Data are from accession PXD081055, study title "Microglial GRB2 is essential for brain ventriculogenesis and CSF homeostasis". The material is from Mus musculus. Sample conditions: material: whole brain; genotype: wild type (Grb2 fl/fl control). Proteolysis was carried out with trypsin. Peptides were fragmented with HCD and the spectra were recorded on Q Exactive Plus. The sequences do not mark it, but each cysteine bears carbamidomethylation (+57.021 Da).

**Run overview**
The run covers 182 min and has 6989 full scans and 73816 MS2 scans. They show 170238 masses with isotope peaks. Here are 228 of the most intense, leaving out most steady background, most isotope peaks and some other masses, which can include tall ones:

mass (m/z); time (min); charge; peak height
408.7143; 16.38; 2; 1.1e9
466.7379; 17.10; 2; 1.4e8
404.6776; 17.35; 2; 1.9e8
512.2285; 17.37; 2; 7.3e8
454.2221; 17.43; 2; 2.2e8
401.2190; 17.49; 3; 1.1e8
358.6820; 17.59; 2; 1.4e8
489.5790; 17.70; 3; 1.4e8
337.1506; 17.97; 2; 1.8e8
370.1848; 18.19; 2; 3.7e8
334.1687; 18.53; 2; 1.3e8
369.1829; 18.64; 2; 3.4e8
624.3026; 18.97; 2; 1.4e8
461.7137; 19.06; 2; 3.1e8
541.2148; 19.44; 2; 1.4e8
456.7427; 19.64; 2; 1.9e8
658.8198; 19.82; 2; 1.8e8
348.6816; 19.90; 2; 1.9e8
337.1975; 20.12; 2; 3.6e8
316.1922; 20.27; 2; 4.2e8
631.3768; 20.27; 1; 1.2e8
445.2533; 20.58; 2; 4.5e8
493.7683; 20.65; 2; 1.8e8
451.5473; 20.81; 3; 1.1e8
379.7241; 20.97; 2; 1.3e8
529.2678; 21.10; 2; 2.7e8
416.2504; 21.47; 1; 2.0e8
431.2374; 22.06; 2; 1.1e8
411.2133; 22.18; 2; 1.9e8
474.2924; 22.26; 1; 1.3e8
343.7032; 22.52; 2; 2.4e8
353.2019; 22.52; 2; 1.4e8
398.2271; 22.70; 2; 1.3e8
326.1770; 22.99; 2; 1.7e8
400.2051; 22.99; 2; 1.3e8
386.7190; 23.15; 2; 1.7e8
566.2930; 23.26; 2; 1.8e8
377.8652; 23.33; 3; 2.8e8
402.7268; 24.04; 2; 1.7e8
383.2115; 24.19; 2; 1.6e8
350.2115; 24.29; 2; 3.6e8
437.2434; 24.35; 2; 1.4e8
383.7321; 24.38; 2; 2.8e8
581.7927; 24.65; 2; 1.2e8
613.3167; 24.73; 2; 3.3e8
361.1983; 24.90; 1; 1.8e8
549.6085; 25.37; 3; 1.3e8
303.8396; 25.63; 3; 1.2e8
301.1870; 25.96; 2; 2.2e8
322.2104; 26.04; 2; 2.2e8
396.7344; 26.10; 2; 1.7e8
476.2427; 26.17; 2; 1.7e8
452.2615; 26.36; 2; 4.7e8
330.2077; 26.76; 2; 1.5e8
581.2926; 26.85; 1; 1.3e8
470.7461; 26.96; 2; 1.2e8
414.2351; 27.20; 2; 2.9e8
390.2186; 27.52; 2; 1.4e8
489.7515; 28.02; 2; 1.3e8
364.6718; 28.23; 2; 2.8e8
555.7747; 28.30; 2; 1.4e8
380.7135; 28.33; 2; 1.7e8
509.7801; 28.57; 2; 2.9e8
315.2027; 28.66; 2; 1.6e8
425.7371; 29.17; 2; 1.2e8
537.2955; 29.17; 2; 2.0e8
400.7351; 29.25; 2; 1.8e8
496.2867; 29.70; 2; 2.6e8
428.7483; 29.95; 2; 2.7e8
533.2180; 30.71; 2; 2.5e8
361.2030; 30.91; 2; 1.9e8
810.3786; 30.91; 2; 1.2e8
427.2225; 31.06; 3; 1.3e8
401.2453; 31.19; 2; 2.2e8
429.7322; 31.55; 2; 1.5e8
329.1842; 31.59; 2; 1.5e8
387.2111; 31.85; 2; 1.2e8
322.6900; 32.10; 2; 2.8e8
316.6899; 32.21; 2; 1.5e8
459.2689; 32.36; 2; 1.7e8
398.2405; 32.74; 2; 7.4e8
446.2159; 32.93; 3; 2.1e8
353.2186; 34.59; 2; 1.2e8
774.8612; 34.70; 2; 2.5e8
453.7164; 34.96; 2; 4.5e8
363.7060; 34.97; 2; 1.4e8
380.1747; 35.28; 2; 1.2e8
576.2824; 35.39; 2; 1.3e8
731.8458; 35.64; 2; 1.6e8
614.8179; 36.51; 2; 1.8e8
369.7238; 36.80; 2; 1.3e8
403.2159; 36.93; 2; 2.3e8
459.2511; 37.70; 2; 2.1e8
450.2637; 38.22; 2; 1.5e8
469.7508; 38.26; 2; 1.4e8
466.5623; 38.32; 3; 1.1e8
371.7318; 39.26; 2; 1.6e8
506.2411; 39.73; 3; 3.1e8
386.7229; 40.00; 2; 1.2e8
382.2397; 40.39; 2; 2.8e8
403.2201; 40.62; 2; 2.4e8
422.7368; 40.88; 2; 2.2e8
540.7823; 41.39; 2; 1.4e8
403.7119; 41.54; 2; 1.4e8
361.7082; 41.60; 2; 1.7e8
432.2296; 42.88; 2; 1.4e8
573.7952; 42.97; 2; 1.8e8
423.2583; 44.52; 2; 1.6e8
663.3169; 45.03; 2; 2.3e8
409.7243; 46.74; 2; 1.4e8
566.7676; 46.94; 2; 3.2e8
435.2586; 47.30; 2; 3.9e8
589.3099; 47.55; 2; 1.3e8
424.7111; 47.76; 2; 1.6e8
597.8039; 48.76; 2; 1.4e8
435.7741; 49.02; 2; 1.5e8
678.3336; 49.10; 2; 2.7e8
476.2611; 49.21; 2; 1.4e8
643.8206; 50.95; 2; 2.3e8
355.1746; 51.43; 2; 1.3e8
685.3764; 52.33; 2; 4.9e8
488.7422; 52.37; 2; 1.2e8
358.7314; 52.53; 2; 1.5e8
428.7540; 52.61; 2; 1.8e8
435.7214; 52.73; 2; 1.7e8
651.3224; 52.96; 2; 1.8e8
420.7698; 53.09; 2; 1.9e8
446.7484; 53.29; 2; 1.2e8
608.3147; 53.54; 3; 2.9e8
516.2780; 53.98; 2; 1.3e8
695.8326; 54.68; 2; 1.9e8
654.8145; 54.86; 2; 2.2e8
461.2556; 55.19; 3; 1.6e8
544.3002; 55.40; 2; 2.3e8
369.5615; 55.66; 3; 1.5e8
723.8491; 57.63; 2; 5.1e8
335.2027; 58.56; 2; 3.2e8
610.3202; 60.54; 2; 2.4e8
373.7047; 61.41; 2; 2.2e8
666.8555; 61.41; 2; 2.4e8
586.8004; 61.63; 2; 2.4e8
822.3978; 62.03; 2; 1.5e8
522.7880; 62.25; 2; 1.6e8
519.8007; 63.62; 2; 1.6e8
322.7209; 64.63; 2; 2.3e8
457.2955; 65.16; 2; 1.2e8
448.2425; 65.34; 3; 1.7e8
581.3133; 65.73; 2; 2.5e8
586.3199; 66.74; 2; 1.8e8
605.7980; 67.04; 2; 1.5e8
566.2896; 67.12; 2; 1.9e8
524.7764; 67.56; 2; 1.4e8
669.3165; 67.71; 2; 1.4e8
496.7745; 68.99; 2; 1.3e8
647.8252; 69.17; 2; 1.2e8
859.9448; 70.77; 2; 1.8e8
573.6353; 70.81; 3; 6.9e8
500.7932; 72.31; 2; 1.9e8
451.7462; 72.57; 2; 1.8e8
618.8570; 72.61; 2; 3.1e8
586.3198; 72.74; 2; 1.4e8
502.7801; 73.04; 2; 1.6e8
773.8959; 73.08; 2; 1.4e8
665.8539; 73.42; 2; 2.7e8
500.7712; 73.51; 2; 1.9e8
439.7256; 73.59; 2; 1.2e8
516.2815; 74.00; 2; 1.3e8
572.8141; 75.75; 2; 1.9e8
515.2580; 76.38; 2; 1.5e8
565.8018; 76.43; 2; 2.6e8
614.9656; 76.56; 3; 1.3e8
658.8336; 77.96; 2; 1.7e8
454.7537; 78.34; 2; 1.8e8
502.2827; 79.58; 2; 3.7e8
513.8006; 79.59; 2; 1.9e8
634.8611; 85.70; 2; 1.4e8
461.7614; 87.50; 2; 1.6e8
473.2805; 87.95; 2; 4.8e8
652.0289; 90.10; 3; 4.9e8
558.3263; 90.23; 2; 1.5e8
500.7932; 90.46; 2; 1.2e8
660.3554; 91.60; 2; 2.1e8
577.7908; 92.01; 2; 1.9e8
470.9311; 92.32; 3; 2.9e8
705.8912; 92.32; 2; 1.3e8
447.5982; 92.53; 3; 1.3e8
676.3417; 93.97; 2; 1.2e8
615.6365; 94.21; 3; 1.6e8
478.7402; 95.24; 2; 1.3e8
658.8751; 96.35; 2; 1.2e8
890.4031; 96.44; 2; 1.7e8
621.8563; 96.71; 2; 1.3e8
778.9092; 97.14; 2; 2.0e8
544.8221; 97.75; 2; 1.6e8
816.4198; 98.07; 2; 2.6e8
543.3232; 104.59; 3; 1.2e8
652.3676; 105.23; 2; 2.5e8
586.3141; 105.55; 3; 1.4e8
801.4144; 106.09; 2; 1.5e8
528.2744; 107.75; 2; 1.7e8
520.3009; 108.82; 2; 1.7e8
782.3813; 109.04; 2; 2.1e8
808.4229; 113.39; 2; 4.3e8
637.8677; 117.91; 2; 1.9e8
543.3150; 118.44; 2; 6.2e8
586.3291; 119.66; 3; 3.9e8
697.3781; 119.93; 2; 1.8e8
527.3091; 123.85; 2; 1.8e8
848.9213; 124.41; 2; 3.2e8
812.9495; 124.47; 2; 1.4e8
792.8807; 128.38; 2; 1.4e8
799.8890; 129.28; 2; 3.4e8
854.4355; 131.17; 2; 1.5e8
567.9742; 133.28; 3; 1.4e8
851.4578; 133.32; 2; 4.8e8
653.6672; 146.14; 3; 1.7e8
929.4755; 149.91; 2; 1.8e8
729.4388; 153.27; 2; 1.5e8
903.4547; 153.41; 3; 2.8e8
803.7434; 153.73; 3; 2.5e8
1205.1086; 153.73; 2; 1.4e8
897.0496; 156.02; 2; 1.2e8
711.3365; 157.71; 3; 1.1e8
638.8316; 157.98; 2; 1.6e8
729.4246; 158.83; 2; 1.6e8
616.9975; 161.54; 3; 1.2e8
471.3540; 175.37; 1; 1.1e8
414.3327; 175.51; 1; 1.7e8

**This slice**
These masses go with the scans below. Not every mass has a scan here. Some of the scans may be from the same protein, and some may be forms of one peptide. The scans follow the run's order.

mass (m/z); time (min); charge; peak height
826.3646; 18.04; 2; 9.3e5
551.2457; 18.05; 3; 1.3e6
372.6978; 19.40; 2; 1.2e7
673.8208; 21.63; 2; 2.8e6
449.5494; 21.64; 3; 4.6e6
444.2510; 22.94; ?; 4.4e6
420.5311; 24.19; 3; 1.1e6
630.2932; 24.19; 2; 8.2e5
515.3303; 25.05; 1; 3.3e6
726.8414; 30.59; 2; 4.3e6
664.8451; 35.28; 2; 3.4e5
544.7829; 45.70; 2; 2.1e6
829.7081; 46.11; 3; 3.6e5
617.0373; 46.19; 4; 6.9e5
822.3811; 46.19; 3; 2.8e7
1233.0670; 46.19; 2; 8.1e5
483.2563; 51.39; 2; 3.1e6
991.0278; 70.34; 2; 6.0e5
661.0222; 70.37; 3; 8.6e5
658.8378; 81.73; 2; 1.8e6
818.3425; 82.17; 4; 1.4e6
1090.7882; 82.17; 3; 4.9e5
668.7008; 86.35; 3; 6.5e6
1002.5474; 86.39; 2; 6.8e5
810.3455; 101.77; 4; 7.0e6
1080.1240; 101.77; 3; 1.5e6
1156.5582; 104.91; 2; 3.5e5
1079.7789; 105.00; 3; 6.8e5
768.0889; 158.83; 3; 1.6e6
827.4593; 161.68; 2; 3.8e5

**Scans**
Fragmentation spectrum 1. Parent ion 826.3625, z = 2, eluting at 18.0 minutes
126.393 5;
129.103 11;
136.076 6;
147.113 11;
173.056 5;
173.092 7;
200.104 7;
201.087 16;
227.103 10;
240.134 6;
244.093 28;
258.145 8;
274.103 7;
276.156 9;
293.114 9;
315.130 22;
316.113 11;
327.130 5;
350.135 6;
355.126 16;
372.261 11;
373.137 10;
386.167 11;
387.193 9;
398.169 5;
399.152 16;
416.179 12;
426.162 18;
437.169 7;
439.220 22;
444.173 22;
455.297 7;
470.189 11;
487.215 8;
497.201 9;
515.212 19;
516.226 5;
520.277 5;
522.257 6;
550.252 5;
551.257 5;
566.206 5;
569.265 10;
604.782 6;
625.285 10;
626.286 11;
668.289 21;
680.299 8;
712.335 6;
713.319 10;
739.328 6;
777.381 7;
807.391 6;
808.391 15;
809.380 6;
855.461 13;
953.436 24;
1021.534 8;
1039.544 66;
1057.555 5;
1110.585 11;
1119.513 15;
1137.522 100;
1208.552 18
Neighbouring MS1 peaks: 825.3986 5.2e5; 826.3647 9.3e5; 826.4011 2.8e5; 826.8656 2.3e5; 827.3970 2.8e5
Peak labels:
y1-H2O: 129.10
y1: 147.11
int. DG: 173.06
a2: 173.09
int. GAA: 200.10
b2: 201.09
int. AAP: 240.13
int. DGA: 244.09
int. DGAA: 315.13
b3: 316.11
b4-H2O: 355.13
y3: 372.26
b4: 373.14
a5: 416.18
b5-H2O: 426.16
b5: 444.17
y4-H3PO4: 455.30
a6: 487.22
b6-H2O: 497.20
b6: 515.21
y10-H3PO4²⁺: 520.28
y10²⁺: 569.27
y11²⁺: 604.78
precursor-H3PO4²⁺: 777.38
y8-H3PO4: 855.46
y8: 953.44
y10-H3PO4: 1039.54
y11-H3PO4: 1110.59
y10-H2O: 1119.51
y10: 1137.52
y11: 1208.55
Interpretation: AEDGAAPSPSSET[+79.9663]PKK
Confidence in the match: 0.90
Could also be: AEDGAAPSPSS[+79.9663]ETPKK (0.05)
Protein: Myristoylated alanine-rich C-kinase substrate (Marcks, P26645)

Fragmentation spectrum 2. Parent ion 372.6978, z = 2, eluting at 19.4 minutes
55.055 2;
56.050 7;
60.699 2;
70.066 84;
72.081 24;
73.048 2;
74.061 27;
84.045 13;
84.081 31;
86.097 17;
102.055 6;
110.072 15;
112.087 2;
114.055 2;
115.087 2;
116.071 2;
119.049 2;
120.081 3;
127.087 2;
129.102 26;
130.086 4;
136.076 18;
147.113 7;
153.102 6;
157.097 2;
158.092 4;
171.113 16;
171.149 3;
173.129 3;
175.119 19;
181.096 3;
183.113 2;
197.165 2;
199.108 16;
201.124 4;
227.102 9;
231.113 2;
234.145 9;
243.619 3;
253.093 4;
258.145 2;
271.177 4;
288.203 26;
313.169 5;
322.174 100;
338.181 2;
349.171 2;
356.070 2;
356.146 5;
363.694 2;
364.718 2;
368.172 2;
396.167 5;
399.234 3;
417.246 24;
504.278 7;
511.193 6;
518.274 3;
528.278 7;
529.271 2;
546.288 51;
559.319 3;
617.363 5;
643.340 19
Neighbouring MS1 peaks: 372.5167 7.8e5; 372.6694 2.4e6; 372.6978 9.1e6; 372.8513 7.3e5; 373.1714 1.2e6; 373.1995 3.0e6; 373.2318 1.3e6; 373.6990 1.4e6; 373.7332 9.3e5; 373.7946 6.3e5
Peak labels:
immonium P: 70.07
a1: 74.06
immonium K-NH3: 84.08
y1-H2O: 129.10
y1-NH3: 130.09
y1: 147.11
a2: 171.11
b2-H2O: 181.10
b2: 199.11
y2: 234.15
y7-H2O²⁺: 313.17
y7²⁺: 322.17
precursor-H2O²⁺: 363.69
y6-H2O: 528.28
y6: 546.29
y7: 643.34
Interpretation: TPPGSASK
Confidence in the match: 0.90
Protein: a variant or close relative of Microtubule-associated protein tau (Mapt, P10637)

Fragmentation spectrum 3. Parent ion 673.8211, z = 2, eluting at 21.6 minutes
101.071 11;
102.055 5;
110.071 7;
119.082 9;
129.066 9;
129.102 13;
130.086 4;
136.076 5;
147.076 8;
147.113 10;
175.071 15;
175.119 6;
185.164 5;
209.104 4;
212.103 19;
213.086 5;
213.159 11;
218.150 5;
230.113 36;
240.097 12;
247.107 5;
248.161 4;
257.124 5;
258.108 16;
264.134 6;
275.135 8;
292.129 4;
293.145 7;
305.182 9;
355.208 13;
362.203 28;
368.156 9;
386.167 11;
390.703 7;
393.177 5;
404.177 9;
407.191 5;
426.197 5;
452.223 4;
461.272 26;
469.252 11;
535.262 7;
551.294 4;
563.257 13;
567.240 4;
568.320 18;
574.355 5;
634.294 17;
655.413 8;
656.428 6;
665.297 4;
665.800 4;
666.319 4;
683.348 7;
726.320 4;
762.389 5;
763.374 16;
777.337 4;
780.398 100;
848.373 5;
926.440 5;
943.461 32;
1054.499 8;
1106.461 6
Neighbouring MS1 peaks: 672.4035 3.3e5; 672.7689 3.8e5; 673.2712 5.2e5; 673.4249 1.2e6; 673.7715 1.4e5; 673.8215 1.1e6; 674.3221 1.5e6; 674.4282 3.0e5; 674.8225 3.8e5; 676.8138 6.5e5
Peak labels:
immonium Q: 101.07
immonium H: 110.07
y1-H2O: 129.10
y1-NH3: 130.09
immonium Y: 136.08
a2: 147.08
y1: 147.11
b2: 175.07
int. HA: 209.10
int. TQ-H2O: 212.10
int. PD: 213.09
y2: 218.15
int. TQ: 230.11
b3-H2O: 258.11
int. QY-CO: 264.13
int. QY: 292.13
y3: 355.21
b4-H2O: 386.17
y7²⁺: 390.70
int. TQY: 393.18
b4: 404.18
int. PDVN: 426.20
y4-NH3: 452.22
y4: 469.25
y5-NH3: 551.29
int. PDVNH: 563.26
b5: 567.24
y5: 568.32
int. PDVNHA: 634.29
y6-NH3: 666.32
y6: 683.35
y7-H2O: 762.39
y7-NH3: 763.37
y7: 780.40
y8-NH3: 926.44
y8: 943.46
y9-NH3: 1054.50
Interpretation: SSTQYPDVNHAK
Confidence in the match: 0.99
Protein: Malate dehydrogenase, cytoplasmic (Mdh1, P14152)

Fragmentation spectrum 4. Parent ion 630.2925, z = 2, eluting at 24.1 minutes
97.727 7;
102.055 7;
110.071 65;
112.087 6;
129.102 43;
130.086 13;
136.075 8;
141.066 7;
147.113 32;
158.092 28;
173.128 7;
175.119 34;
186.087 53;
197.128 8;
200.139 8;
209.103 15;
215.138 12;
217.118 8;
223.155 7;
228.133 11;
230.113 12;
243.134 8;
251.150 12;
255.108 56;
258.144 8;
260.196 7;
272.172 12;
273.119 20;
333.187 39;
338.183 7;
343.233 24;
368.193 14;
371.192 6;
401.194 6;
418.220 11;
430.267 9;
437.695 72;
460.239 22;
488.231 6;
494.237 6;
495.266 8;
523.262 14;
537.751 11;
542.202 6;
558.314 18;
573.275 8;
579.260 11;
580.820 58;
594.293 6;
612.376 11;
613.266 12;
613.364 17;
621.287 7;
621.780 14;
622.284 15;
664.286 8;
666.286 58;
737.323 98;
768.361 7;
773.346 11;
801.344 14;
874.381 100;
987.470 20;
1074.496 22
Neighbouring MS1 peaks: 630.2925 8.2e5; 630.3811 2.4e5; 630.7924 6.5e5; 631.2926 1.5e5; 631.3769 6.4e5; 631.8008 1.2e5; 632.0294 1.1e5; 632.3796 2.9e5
Peak labels:
immonium H: 110.07
immonium R-NH3: 112.09
a2: 158.09
y1: 175.12
b2: 186.09
int. HA: 209.10
int. IH-CO: 223.16
int. IH: 251.15
b3-H2O: 255.11
b3: 273.12
y3: 333.19
int. SIH: 338.18
b4-H2O: 368.19
y8²⁺: 437.70
y9²⁺: 494.24
a5: 495.27
b5: 523.26
y10²⁺: 537.75
y11²⁺: 573.28
y5: 579.26
b6: 594.29
precursor-H2O²⁺: 621.29
precursor-NH3²⁺: 621.78
precursor-NH3²⁺+i: 622.28
y6: 666.29
y7: 737.32
y8: 874.38
y9: 987.47
y10: 1074.50
Interpretation: NASIHASMDSAR
Confidence in the match: 0.99
Protein: Phospholipid phosphatase-related protein type 4 (Plppr4, Q7TME0)

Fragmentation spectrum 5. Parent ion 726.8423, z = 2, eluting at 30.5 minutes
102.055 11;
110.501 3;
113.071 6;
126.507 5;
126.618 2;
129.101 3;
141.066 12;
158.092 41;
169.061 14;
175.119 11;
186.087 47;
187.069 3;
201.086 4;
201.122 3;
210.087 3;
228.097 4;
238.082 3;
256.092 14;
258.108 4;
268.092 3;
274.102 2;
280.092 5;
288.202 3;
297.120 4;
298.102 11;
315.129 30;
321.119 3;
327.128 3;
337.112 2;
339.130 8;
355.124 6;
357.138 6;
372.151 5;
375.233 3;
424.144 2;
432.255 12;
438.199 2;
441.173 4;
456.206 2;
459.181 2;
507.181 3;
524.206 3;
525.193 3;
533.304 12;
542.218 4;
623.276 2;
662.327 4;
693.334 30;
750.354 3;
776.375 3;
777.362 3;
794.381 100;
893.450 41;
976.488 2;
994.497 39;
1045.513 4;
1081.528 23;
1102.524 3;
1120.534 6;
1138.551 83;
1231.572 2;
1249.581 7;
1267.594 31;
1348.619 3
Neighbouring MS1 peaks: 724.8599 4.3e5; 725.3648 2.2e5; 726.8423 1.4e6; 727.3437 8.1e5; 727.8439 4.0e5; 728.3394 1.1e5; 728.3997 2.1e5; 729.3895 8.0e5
Peak labels:
immonium E: 102.06
a2: 158.09
b2-NH3: 169.06
y1: 175.12
b2: 186.09
int. EG: 187.07
int. AE: 201.09
int. TV: 201.12
int. EGS-H2O: 256.09
int. AEG: 258.11
int. EGS: 274.10
y2: 288.20
b3-H2O: 297.12
b3-NH3: 298.10
b3: 315.13
b4-NH3: 355.12
b4: 372.15
y3: 375.23
y4: 432.26
b5-H2O: 441.17
b5: 459.18
y5: 533.30
b6-H2O: 542.22
y6: 693.33
y7-H2O: 776.38
y7-NH3: 777.36
y7: 794.38
y8: 893.45
y9-H2O: 976.49
y9: 994.50
y10: 1081.53
y11-H2O: 1120.53
y11: 1138.55
y12-H2O: 1249.58
y12: 1267.59
Interpretation: NAEGSTVTCTGSIR
Confidence in the match: 0.99
Protein: Phospholipid phosphatase-related protein type 4 (Plppr4, Q7TME0)

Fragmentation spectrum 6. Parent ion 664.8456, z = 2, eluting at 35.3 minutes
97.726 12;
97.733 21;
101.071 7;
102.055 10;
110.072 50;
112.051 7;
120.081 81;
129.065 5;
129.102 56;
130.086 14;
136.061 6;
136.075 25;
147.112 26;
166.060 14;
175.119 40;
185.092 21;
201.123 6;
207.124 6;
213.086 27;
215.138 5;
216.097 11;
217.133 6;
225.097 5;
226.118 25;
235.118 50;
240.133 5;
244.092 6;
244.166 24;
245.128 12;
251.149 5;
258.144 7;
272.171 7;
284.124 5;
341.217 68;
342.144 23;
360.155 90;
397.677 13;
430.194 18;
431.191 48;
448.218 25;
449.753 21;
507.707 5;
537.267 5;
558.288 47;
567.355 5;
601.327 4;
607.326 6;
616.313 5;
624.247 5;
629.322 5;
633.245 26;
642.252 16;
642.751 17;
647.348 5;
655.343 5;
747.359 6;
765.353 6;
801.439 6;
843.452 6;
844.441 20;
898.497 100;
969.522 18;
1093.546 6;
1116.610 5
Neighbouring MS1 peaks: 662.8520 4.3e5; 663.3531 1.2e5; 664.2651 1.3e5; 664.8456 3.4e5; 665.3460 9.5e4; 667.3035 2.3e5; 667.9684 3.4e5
Peak labels:
immonium F: 120.08
y1-H2O: 129.10
y1-NH3: 130.09
y1: 147.11
a2: 185.09
b2: 213.09
int. PF-CO: 217.13
y2: 244.17
int. PF: 245.13
y3: 341.22
b3-H2O: 342.14
b3: 360.16
int. PSSSA: 430.19
b4: 431.19
y9²⁺: 449.75
int. PSSSAK: 558.29
y12²⁺: 607.33
y8: 801.44
y9: 898.50
y10: 969.52
y11: 1116.61
Interpretation: DPFAPSSSAKPPK
Confidence in the match: 0.99
Protein: Epidermal growth factor receptor substrate 15-like 1 (Eps15l1, Q60902)

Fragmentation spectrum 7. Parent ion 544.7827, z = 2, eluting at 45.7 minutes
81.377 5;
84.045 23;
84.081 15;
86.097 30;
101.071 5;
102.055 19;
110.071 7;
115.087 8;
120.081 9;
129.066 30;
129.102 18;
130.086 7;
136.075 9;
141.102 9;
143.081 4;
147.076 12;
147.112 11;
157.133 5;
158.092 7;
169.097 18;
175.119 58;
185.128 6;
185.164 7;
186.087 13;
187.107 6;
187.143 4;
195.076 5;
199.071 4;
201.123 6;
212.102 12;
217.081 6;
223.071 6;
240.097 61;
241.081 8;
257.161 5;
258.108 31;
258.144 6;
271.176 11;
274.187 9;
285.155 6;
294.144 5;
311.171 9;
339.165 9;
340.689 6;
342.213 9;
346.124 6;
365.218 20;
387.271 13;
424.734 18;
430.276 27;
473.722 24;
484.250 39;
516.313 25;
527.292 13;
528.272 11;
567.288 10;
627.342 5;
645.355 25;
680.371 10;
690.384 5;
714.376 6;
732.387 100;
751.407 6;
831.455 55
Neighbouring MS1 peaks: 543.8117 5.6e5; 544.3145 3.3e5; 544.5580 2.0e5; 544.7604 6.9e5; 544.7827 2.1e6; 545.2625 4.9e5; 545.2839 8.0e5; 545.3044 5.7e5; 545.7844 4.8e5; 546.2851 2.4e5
Peak labels:
immonium E-H2O: 84.05
immonium L/I: 86.10
immonium Q: 101.07
a1: 102.06
y1-NH3: 158.09
int. VS-H2O: 169.10
y1: 175.12
int. VS: 187.11
int. SE-H2O: 199.07
int. SE: 217.08
b2-H2O: 240.10
b2-NH3: 241.08
y2-NH3: 257.16
b2: 258.11
y2: 274.19
b3-H2O: 339.17
int. SEE: 346.12
y3: 387.27
y4: 516.31
y5-H2O: 627.34
y5: 645.36
y6-H2O: 714.38
y6: 732.39
y7: 831.46
Interpretation: EQVSEELVR
Confidence in the match: 0.99
Protein: Rab GTPase-binding effector protein 1 (Rabep1, O35551)

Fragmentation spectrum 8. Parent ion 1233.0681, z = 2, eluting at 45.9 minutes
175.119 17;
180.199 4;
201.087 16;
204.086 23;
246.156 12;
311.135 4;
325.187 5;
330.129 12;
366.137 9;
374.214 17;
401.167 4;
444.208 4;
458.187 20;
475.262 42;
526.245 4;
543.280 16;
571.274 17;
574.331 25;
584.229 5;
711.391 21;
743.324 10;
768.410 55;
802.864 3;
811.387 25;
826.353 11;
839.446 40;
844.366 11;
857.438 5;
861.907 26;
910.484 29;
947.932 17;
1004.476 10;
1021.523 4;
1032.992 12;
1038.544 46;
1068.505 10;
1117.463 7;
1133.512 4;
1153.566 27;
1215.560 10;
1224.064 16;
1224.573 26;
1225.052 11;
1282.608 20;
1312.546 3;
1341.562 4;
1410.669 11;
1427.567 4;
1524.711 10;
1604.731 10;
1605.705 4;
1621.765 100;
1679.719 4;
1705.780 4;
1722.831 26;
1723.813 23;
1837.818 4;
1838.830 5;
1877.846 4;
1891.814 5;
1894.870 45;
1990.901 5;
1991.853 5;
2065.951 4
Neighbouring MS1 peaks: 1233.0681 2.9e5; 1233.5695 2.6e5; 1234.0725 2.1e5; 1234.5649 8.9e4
Peak labels:
y1: 175.12
b2: 201.09
y2: 246.16
b3: 330.13
y3: 374.21
b4: 401.17
b5: 458.19
y4: 475.26
a6: 543.28
b6: 571.27
y5: 574.33
int. PNQED: 584.23
y6: 711.39
b8: 743.32
y7: 768.41
y15²⁺: 811.39
b9-H2O: 826.35
y8: 839.45
b9: 844.37
y16²⁺: 861.91
y9: 910.48
y18²⁺: 947.93
y19²⁺: 1004.48
y10-NH3: 1021.52
y20²⁺: 1032.99
y10: 1038.54
y21²⁺: 1068.51
y11: 1153.57
precursor-H2O²⁺: 1224.06
precursor-H2O²⁺+i: 1224.57
y12: 1282.61
y13: 1410.67
y14: 1524.71
y15-NH3: 1604.73
y15: 1621.77
b17-H2O: 1679.72
y16-NH3: 1705.78
y18-NH3: 1877.85
b19: 1891.81
y18: 1894.87
Interpretation: AEEAGIGDTPNQEDQAAGHVTQAR
Confidence in the match: 0.99
Protein: a variant or close relative of Microtubule-associated protein tau (Mapt, P10637)

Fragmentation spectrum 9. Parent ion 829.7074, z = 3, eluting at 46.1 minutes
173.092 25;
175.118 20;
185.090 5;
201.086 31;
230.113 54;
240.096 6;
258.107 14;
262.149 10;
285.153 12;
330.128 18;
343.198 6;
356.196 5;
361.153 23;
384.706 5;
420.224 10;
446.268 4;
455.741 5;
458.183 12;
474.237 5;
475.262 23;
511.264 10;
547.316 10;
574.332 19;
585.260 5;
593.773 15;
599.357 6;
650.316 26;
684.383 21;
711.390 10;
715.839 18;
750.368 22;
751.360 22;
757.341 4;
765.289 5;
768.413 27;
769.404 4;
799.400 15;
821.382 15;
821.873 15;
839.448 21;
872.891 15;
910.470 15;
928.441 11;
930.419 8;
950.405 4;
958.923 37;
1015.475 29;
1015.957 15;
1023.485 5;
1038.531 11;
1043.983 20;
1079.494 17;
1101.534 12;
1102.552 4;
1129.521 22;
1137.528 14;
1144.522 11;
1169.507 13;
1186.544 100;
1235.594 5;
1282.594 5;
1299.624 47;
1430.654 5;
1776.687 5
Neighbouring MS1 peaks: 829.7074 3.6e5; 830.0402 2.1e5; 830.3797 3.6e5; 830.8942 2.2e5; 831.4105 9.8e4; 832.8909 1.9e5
Relative to scan 8, the neutral mass is about 21.98 Da heavier. The peaks in common include scan 8's y4, y5, y6, y7, y8, y9, y10 and y12. Moved by the same mass, divided by the ion's charge: that scan's b8 to 765.29, y18²⁺ to 958.92, y19²⁺ to 1015.48, y20²⁺ to 1043.98, y21²⁺ to 1079.49.
Peak labels:
a2: 173.09
y1: 175.12
b2: 201.09
int. EAG-H2O: 240.10
int. EAG: 258.11
b3: 330.13
y6²⁺: 356.20
y7²⁺: 384.71
y8²⁺: 420.22
y9²⁺: 455.74
b5: 458.18
y4: 475.26
y10-NH3²⁺: 511.26
y5: 574.33
y6: 711.39
b8: 765.29
y7: 768.41
y8: 839.45
y9: 910.47
y17²⁺: 930.42
y18-NH3²⁺: 950.41
y18²⁺: 958.92
y19²⁺: 1015.48
y10: 1038.53
y20²⁺: 1043.98
y21²⁺: 1079.49
y12: 1282.59
Interpretation: AEEAGIGDTPNQEDQAAGHVTQAR plus a sodium ion in place of a proton (+21.982 Da), site not determined
Confidence in the match: 0.90
Protein: a variant or close relative of Microtubule-associated protein tau (Mapt, P10637)

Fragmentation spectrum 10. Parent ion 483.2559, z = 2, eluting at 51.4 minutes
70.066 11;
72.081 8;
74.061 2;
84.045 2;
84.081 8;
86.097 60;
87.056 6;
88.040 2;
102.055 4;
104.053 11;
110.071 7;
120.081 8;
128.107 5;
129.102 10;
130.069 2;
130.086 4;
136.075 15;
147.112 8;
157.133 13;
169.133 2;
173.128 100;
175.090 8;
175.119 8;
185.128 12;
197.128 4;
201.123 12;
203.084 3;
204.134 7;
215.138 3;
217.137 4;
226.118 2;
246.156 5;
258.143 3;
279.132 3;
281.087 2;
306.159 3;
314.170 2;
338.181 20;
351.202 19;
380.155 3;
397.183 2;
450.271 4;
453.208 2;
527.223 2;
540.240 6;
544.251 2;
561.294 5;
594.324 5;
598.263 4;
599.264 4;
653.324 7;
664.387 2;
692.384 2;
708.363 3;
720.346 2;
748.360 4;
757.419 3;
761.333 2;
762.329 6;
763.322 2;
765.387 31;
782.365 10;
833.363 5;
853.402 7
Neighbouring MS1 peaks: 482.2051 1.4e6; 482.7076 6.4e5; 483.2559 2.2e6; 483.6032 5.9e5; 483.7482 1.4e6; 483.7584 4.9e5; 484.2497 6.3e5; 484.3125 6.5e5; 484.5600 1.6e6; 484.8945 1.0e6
Peak labels:
immonium V: 72.08
immonium K-NH3: 84.08
immonium L/I: 86.10
immonium N: 87.06
immonium F: 120.08
y1-H2O: 129.10
y1-NH3: 130.09
y1: 147.11
a2: 173.13
b2: 201.12
y2: 204.13
b3: 258.14
y3: 351.20
y4: 450.27
y6: 594.32
y7: 708.36
y8-NH3: 748.36
y8: 765.39
Interpretation: SIGNGSVFGK
Confidence in the match: 0.99
Protein: Malate dehydrogenase, cytoplasmic (Mdh1, P14152)

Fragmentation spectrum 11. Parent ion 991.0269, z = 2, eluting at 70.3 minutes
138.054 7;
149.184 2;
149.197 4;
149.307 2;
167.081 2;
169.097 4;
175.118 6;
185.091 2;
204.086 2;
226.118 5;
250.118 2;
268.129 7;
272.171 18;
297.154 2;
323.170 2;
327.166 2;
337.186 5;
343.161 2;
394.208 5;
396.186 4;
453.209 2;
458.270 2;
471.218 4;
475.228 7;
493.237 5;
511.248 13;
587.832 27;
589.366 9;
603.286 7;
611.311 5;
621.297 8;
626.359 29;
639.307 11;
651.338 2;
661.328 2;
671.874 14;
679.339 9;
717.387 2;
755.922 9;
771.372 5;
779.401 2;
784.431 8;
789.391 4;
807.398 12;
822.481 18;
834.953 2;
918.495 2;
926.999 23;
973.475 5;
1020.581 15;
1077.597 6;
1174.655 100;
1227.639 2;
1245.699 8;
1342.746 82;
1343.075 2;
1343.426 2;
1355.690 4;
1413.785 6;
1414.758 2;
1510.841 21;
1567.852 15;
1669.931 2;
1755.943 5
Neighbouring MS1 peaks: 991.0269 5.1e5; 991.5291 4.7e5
Peak labels:
int. PS-H2O: 167.08
int. AP: 169.10
y1: 175.12
int. PS: 185.09
b3: 226.12
y2: 272.17
int. GPAP: 323.17
int. TGPA: 327.17
int. PAPA: 337.19
int. PSTG: 343.16
b5-H2O: 396.19
b6-H2O: 453.21
y4: 458.27
b6: 471.22
int. PSTGPA: 511.25
y12²⁺: 587.83
a8: 611.31
b8-H2O: 621.30
y6: 626.36
b8: 639.31
y14²⁺: 671.87
y16²⁺: 755.92
a10: 779.40
y17²⁺: 784.43
b10-H2O: 789.39
b10: 807.40
y8: 822.48
y18²⁺: 834.95
y20²⁺: 927.00
y10: 1020.58
y11: 1077.60
y12: 1174.66
y13: 1245.70
y14: 1342.75
b16: 1355.69
y15: 1413.79
y16: 1510.84
y17: 1567.85
y19: 1755.94
Interpretation: GAPSTGPAPAPGPTPVPASVPR
Confidence in the match: 0.99
Protein: Beta-crystallin B1 (Crybb1, Q9WVJ5)

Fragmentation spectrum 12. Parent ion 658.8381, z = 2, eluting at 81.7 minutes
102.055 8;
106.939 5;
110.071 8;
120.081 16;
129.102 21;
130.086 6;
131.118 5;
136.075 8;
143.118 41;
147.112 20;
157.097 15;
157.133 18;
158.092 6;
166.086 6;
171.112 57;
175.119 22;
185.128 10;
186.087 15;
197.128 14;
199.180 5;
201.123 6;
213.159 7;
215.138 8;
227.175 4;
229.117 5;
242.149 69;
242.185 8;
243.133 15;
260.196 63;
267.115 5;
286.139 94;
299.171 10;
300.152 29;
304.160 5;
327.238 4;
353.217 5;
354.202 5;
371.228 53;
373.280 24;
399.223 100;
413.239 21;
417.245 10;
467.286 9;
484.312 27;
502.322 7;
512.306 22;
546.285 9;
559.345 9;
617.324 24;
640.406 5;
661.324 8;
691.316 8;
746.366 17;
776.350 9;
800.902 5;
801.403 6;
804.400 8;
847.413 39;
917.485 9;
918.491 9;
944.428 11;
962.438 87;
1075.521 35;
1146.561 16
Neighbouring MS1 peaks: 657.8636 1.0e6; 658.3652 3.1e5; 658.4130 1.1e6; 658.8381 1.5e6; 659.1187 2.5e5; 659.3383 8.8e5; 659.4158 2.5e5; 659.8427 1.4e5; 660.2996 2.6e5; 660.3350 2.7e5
Peak labels:
immonium E: 102.06
a2: 143.12
y1-NH3: 158.09
b2: 171.11
y1: 175.12
b3: 242.15
int. ALD: 300.15
y2: 304.16
int. LALD: 413.24
y3: 417.25
y4: 546.29
y5: 617.32
y6: 746.37
y7: 847.41
y8-H2O: 944.43
y8: 962.44
y9: 1075.52
y10: 1146.56
Interpretation: GLALDTEAELER
Confidence in the match: 0.99
Protein: Synaptosomal-associated protein 47 (Snap47, Q8R570)

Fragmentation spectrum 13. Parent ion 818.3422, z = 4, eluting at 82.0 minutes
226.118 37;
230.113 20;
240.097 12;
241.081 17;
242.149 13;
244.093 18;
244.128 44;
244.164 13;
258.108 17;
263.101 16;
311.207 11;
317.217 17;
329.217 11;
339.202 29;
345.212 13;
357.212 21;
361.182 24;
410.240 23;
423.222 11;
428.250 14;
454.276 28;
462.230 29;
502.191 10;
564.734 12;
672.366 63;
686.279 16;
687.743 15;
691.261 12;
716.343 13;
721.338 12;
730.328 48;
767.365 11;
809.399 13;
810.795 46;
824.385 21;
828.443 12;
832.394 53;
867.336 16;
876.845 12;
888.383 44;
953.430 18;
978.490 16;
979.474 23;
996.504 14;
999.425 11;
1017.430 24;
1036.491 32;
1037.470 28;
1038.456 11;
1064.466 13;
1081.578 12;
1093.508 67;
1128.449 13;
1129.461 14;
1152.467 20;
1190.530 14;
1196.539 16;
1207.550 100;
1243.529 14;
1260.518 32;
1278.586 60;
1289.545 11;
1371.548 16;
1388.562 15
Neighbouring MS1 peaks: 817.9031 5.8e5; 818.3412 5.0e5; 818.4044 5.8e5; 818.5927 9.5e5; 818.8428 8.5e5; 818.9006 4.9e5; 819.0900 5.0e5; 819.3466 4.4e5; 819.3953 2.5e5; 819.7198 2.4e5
Peak labels:
a2: 230.11
b2-H2O: 240.10
b2-NH3: 241.08
int. AGD: 244.09
b2: 258.11
y3: 317.22
y4: 454.28
b4-H2O: 502.19
y10-NH3²⁺: 564.73
y12-NH3²⁺: 686.28
b12-H2O²⁺: 687.74
y6: 716.34
y7-CH4SO: 767.37
y8-CH4SO: 824.39
b15-NH3²⁺: 876.85
y8: 888.38
y9-CH4SO: 953.43
y9-H2O: 999.43
y9: 1017.43
y10-NH3: 1128.45
y10-NH3+i: 1129.46
y22-NH3²⁺: 1243.53
y11: 1260.52
y12-NH3: 1371.55
y12: 1388.56
Interpretation: QEFDTM[+15.9949]EDHAGDYTLLQDQEGDM[+15.9949]DHGLK
Confidence in the match: 0.90
Protein: Microtubule-associated protein tau (Mapt, P10637)

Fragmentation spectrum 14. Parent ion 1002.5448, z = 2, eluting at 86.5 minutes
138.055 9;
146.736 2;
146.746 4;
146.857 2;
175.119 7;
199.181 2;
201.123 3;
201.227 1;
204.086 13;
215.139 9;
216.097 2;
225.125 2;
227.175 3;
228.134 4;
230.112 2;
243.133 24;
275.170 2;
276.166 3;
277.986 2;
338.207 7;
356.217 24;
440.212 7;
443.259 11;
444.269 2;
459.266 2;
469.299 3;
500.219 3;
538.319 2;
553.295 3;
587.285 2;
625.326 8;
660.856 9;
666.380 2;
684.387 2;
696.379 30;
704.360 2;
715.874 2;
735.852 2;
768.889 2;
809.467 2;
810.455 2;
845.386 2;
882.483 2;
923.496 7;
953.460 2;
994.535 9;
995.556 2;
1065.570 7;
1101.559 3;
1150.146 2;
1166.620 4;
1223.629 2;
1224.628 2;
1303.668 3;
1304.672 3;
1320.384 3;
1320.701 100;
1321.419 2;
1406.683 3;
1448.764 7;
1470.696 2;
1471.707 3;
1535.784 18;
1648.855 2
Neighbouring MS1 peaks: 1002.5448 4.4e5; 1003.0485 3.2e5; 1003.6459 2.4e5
Peak labels:
y1: 175.12
int. LL-CO: 199.18
int. LS: 201.12
a2: 215.14
int. SQ: 216.10
b2-H2O: 225.13
int. LL: 227.18
int. NI: 228.13
int. GTA: 230.11
b2: 243.13
y2: 276.17
b3-H2O: 338.21
b3: 356.22
b4: 469.30
b5-H2O: 538.32
y13²⁺: 660.86
b6-H2O: 666.38
b6: 684.39
y6: 696.38
y14-H2O²⁺: 715.87
y7: 809.47
y8: 923.50
y9: 994.54
y10: 1065.57
y11: 1166.62
y12: 1223.63
y12+i: 1224.63
y13-NH3: 1303.67
y13-NH3+i: 1304.67
y13: 1320.70
y14: 1448.76
y15: 1535.78
y16: 1648.86
Interpretation: ELLLSQPGTAANIPSHVTR
Confidence in the match: 0.99
Protein: Synaptosomal-associated protein 47 (Snap47, Q8R570)

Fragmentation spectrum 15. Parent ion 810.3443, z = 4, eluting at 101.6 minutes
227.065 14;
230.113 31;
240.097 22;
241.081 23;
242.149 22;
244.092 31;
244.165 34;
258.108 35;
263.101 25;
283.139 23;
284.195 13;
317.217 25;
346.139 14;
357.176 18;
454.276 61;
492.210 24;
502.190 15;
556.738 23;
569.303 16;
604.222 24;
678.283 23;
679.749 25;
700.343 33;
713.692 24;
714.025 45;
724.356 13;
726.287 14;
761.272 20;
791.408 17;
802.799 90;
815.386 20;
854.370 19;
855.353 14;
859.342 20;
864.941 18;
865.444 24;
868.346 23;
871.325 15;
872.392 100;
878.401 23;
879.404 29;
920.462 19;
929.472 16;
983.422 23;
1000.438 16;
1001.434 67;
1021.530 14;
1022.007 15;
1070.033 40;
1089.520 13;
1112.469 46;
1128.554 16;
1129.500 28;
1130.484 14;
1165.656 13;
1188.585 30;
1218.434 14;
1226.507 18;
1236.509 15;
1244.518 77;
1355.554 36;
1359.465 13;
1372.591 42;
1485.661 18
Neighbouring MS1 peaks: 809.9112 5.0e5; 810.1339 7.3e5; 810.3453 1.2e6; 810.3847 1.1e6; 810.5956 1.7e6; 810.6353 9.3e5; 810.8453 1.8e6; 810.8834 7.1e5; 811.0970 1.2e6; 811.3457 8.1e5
Relative to scan 13, the neutral mass is about 31.99 Da lighter. Shared peaks include that scan's b2, y3 and y4.
Peak labels:
a2: 230.11
b2-H2O: 240.10
b2-NH3: 241.08
int. LQ: 242.15
int. QD: 244.09
b2: 258.11
int. FD: 263.10
y3: 317.22
int. LQD: 357.18
y4: 454.28
y9-H2O²⁺: 492.21
b4-H2O: 502.19
y10-NH3²⁺: 556.74
y5: 569.30
b5-NH3: 604.22
y12-NH3²⁺: 678.28
b12-H2O²⁺: 679.75
y6: 700.34
b15-H2O²⁺: 868.35
y8: 872.39
y9-H2O: 983.42
y9: 1001.43
y10-NH3: 1112.47
y10: 1129.50
y11-H2O: 1226.51
y11: 1244.52
y12-NH3: 1355.55
y13: 1485.66
Interpretation: QEFDTMEDHAGDYTLLQDQEGDMDHGLK
Confidence in the match: 0.90
Protein: Microtubule-associated protein tau (Mapt, P10637)

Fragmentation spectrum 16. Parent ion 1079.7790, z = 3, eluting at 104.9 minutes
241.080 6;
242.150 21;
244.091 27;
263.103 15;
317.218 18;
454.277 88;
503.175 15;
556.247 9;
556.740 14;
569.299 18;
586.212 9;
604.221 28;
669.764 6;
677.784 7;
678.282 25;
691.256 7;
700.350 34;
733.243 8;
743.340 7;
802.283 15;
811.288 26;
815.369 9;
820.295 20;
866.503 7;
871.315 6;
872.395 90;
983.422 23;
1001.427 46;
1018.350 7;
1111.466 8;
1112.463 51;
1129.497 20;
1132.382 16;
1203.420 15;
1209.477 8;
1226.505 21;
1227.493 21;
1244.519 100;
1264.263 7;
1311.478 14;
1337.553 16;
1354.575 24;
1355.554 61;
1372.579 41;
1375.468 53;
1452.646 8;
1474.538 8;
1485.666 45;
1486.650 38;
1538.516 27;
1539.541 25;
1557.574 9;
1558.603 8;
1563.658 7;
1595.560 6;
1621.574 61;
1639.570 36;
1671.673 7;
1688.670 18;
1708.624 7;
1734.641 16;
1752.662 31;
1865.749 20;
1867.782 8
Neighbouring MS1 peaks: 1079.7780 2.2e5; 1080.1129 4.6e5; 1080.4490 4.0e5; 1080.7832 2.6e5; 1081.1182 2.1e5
Against scan 15, the neutral mass is about 1.03 Da lighter. Shared peaks include that scan's y4, y5, y6, y8, y9, y10, y11 and y13.
Peak labels:
b2: 241.08
int. LQ: 242.15
int. QD: 244.09
int. FD: 263.10
y3: 317.22
y4: 454.28
b4: 503.18
y10-H2O²⁺: 556.25
y10-NH3²⁺: 556.74
y5: 569.30
b5-H2O: 586.21
b5: 604.22
y12-H2O²⁺: 677.78
y12-NH3²⁺: 678.28
y6: 700.35
b6-H2O: 733.24
y13²⁺: 743.34
b14-H2O²⁺: 811.29
y7: 815.37
b14²⁺: 820.30
y8: 872.40
y9-H2O: 983.42
y9: 1001.43
y10-H2O: 1111.47
y10-NH3: 1112.46
y10: 1129.50
b9: 1132.38
b10: 1203.42
y11-H2O: 1226.51
y11-NH3: 1227.49
y11: 1244.52
b12-CH4SO: 1311.48
y12-H2O: 1354.58
y12-NH3: 1355.55
y12: 1372.58
b12: 1375.47
b13-CH4SO: 1474.54
y13: 1485.67
b13: 1538.52
y27²⁺: 1563.66
b14-H2O: 1621.57
b14: 1639.57
b15-CH4SO: 1688.67
b15-H2O: 1734.64
b15: 1752.66
b16: 1865.75
Interpretation: [-17.0265]-QEFDTM[+15.9949]EDHAGDYTLLQDQEGDMDHGLK
Confidence in the match: 0.99
Protein: Microtubule-associated protein tau (Mapt, P10637)

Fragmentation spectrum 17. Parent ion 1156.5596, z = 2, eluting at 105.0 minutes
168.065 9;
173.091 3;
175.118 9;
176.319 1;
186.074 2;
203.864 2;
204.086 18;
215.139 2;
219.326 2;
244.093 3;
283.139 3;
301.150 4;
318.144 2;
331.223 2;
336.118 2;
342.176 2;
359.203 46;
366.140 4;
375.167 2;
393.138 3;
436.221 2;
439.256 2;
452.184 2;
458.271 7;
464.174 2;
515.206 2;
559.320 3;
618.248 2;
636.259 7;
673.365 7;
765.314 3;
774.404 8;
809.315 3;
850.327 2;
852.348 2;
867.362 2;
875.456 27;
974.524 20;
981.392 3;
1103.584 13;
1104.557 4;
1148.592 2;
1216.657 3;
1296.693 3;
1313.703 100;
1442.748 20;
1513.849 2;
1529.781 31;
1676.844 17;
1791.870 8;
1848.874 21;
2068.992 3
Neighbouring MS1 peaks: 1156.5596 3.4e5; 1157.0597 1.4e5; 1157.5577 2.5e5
Peak labels:
b2: 173.09
y1: 175.12
b4-H2O: 283.14
b4: 301.15
int. YGD: 336.12
y3-NH3: 342.18
y3: 359.20
int. GYGD: 393.14
int. PLEV: 439.26
y4: 458.27
y5: 559.32
b7-H2O: 618.25
b7: 636.26
y6: 673.37
b8-H2O: 765.31
y7: 774.40
b9-H2O: 852.35
y8: 875.46
y9: 974.52
b10-H2O: 981.39
y11: 1216.66
y12-NH3: 1296.69
y12: 1313.70
y13: 1442.75
y14: 1529.78
y15: 1676.84
y16: 1791.87
y17: 1848.87
y19: 2068.99
Interpretation: TAAGYGDFSEPLEVTTNTVPSR
Confidence in the match: 0.99
Protein: Ephrin type-A receptor 4 (Epha4, Q03137)

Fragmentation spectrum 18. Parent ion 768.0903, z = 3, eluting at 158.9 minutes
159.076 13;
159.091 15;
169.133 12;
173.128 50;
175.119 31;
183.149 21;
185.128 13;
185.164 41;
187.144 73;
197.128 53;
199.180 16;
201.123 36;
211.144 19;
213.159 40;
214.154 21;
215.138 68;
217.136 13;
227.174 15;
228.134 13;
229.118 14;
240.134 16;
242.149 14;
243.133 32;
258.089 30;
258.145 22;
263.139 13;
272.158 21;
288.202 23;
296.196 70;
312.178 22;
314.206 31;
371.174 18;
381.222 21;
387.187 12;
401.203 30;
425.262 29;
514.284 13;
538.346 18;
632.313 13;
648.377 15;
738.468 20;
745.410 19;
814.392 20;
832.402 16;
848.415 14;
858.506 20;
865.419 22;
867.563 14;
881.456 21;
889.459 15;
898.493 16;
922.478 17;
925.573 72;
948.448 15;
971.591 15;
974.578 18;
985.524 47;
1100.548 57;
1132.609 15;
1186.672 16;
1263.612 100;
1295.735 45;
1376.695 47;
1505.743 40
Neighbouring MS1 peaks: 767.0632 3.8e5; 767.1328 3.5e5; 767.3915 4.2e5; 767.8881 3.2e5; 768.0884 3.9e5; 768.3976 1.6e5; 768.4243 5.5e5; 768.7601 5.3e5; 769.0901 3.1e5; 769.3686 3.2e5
Peak labels:
int. SA: 159.08
int. TV-CO: 173.13
y1: 175.12
int. AL: 185.13
int. VL-CO: 185.16
a2: 187.14
b2-H2O: 197.13
int. LL-CO: 199.18
int. TV: 201.12
int. VL: 213.16
b2: 215.14
int. LL: 227.17
int. VSA-H2O: 240.13
int. LE: 243.13
int. VSA: 258.15
int. SAL: 272.16
b3-H2O: 296.20
y2: 312.18
b3: 314.21
int. SALE: 401.20
y3: 425.26
y4: 538.35
y10²⁺: 632.31
y6: 738.47
y7: 898.49
y8: 985.52
y9: 1100.55
y10: 1263.61
y11: 1376.70
y12: 1505.74
Interpretation: LTVLVSALEIYDSCSLLLHR
Confidence in the match: 0.99
Protein: Synaptosomal-associated protein 47 (Snap47, Q8R570)

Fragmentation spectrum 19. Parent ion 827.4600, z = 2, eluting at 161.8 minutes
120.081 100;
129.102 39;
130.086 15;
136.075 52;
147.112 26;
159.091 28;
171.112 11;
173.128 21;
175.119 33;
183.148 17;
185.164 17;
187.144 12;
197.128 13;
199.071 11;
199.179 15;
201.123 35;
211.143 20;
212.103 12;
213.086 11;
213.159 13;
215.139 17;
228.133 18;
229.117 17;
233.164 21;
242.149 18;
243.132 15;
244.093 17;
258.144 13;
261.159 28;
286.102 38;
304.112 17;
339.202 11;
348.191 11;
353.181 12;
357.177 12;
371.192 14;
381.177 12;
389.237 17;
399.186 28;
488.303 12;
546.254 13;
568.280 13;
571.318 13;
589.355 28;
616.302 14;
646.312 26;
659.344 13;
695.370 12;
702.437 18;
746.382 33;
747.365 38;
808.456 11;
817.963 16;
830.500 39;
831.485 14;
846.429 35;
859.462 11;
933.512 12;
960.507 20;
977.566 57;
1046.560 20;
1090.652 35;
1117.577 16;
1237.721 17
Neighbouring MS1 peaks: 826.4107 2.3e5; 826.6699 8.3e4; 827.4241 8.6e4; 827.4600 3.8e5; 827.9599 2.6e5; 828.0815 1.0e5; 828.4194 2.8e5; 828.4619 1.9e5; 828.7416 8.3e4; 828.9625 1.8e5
Peak labels:
immonium F: 120.08
y1-H2O: 129.10
y1-NH3: 130.09
y1: 147.11
b2-H2O: 199.07
int. GAI: 242.15
y2-H2O: 258.14
b3-H2O: 286.10
b3: 304.11
int. SLF: 348.19
y3: 389.24
b4-H2O: 399.19
y4: 488.30
b5-H2O: 546.25
y5: 589.36
b6-H2O: 659.34
y6: 702.44
y8: 830.50
y9: 977.57
y10: 1090.65
y11: 1237.72
Interpretation: ESSLFIFGAITVLEK
Confidence in the match: 0.99
Protein: Synaptosomal-associated protein 47 (Snap47, Q8R570)

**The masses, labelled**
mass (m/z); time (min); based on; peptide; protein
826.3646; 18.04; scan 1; AEDGAAPSPSSET[+79.9663]PKK (site uncertain); Marcks
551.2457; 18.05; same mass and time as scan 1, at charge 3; AEDGAAPSPSSET[+79.9663]PKK (site uncertain); Marcks
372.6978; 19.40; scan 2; TPPGSASK; a variant or close relative of Mapt
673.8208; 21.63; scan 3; SSTQYPDVNHAK; Mdh1
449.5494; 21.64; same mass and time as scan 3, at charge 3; SSTQYPDVNHAK; Mdh1
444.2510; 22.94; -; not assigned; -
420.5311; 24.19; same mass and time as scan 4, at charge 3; NASIHASMDSAR; Plppr4
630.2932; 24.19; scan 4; NASIHASMDSAR; Plppr4
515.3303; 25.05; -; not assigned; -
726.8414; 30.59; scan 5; NAEGSTVTCTGSIR; Plppr4
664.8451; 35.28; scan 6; DPFAPSSSAKPPK; Eps15l1
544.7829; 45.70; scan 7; EQVSEELVR; Rabep1
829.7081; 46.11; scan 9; AEEAGIGDTPNQEDQAAGHVTQAR with a sodium ion in place of a proton (+21.982 Da); the site is not settled; a variant or close relative of Mapt
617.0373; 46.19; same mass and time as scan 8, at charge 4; AEEAGIGDTPNQEDQAAGHVTQAR; a variant or close relative of Mapt
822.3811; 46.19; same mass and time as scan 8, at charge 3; AEEAGIGDTPNQEDQAAGHVTQAR; a variant or close relative of Mapt
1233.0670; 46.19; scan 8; AEEAGIGDTPNQEDQAAGHVTQAR; a variant or close relative of Mapt
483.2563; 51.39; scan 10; SIGNGSVFGK; Mdh1
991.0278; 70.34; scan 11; GAPSTGPAPAPGPTPVPASVPR; Crybb1
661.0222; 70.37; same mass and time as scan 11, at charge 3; GAPSTGPAPAPGPTPVPASVPR; Crybb1
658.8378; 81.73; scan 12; GLALDTEAELER; Snap47
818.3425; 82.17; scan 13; QEFDTM[+15.9949]EDHAGDYTLLQDQEGDM[+15.9949]DHGLK; Mapt
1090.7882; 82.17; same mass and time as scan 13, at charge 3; QEFDTM[+15.9949]EDHAGDYTLLQDQEGDM[+15.9949]DHGLK; Mapt
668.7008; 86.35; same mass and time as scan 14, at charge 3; ELLLSQPGTAANIPSHVTR; Snap47
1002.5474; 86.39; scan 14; ELLLSQPGTAANIPSHVTR; Snap47
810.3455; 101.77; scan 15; QEFDTMEDHAGDYTLLQDQEGDMDHGLK; Mapt
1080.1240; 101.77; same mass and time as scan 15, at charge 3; QEFDTMEDHAGDYTLLQDQEGDMDHGLK; Mapt
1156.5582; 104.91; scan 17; TAAGYGDFSEPLEVTTNTVPSR; Epha4
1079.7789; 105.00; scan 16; [-17.0265]-QEFDTM[+15.9949]EDHAGDYTLLQDQEGDMDHGLK; Mapt
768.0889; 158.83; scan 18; LTVLVSALEIYDSCSLLLHR; Snap47
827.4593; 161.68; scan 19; ESSLFIFGAITVLEK; Snap47

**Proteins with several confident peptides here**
- Scans 2, 8, 9, 13, 15 and 16: 3 peptides of Microtubule-associated protein tau (Mapt, P10637) or of its close relatives.
- Scans 3 and 10: 2 peptides of Malate dehydrogenase, cytoplasmic (Mdh1, P14152). These scans cover residues 23-32 and 188-199 of its 334 residues.
- Scans 4 and 5: 2 peptides of Phospholipid phosphatase-related protein type 4 (Plppr4, Q7TME0). These scans cover residues 433-444 and 597-610 of its 766 residues.
- Scans 12, 14, 18 and 19: 4 peptides of Synaptosomal-associated protein 47 (Snap47, Q8R570). These scans cover residues 59-73, 100-118, 229-248 and 372-383 of its 413 residues.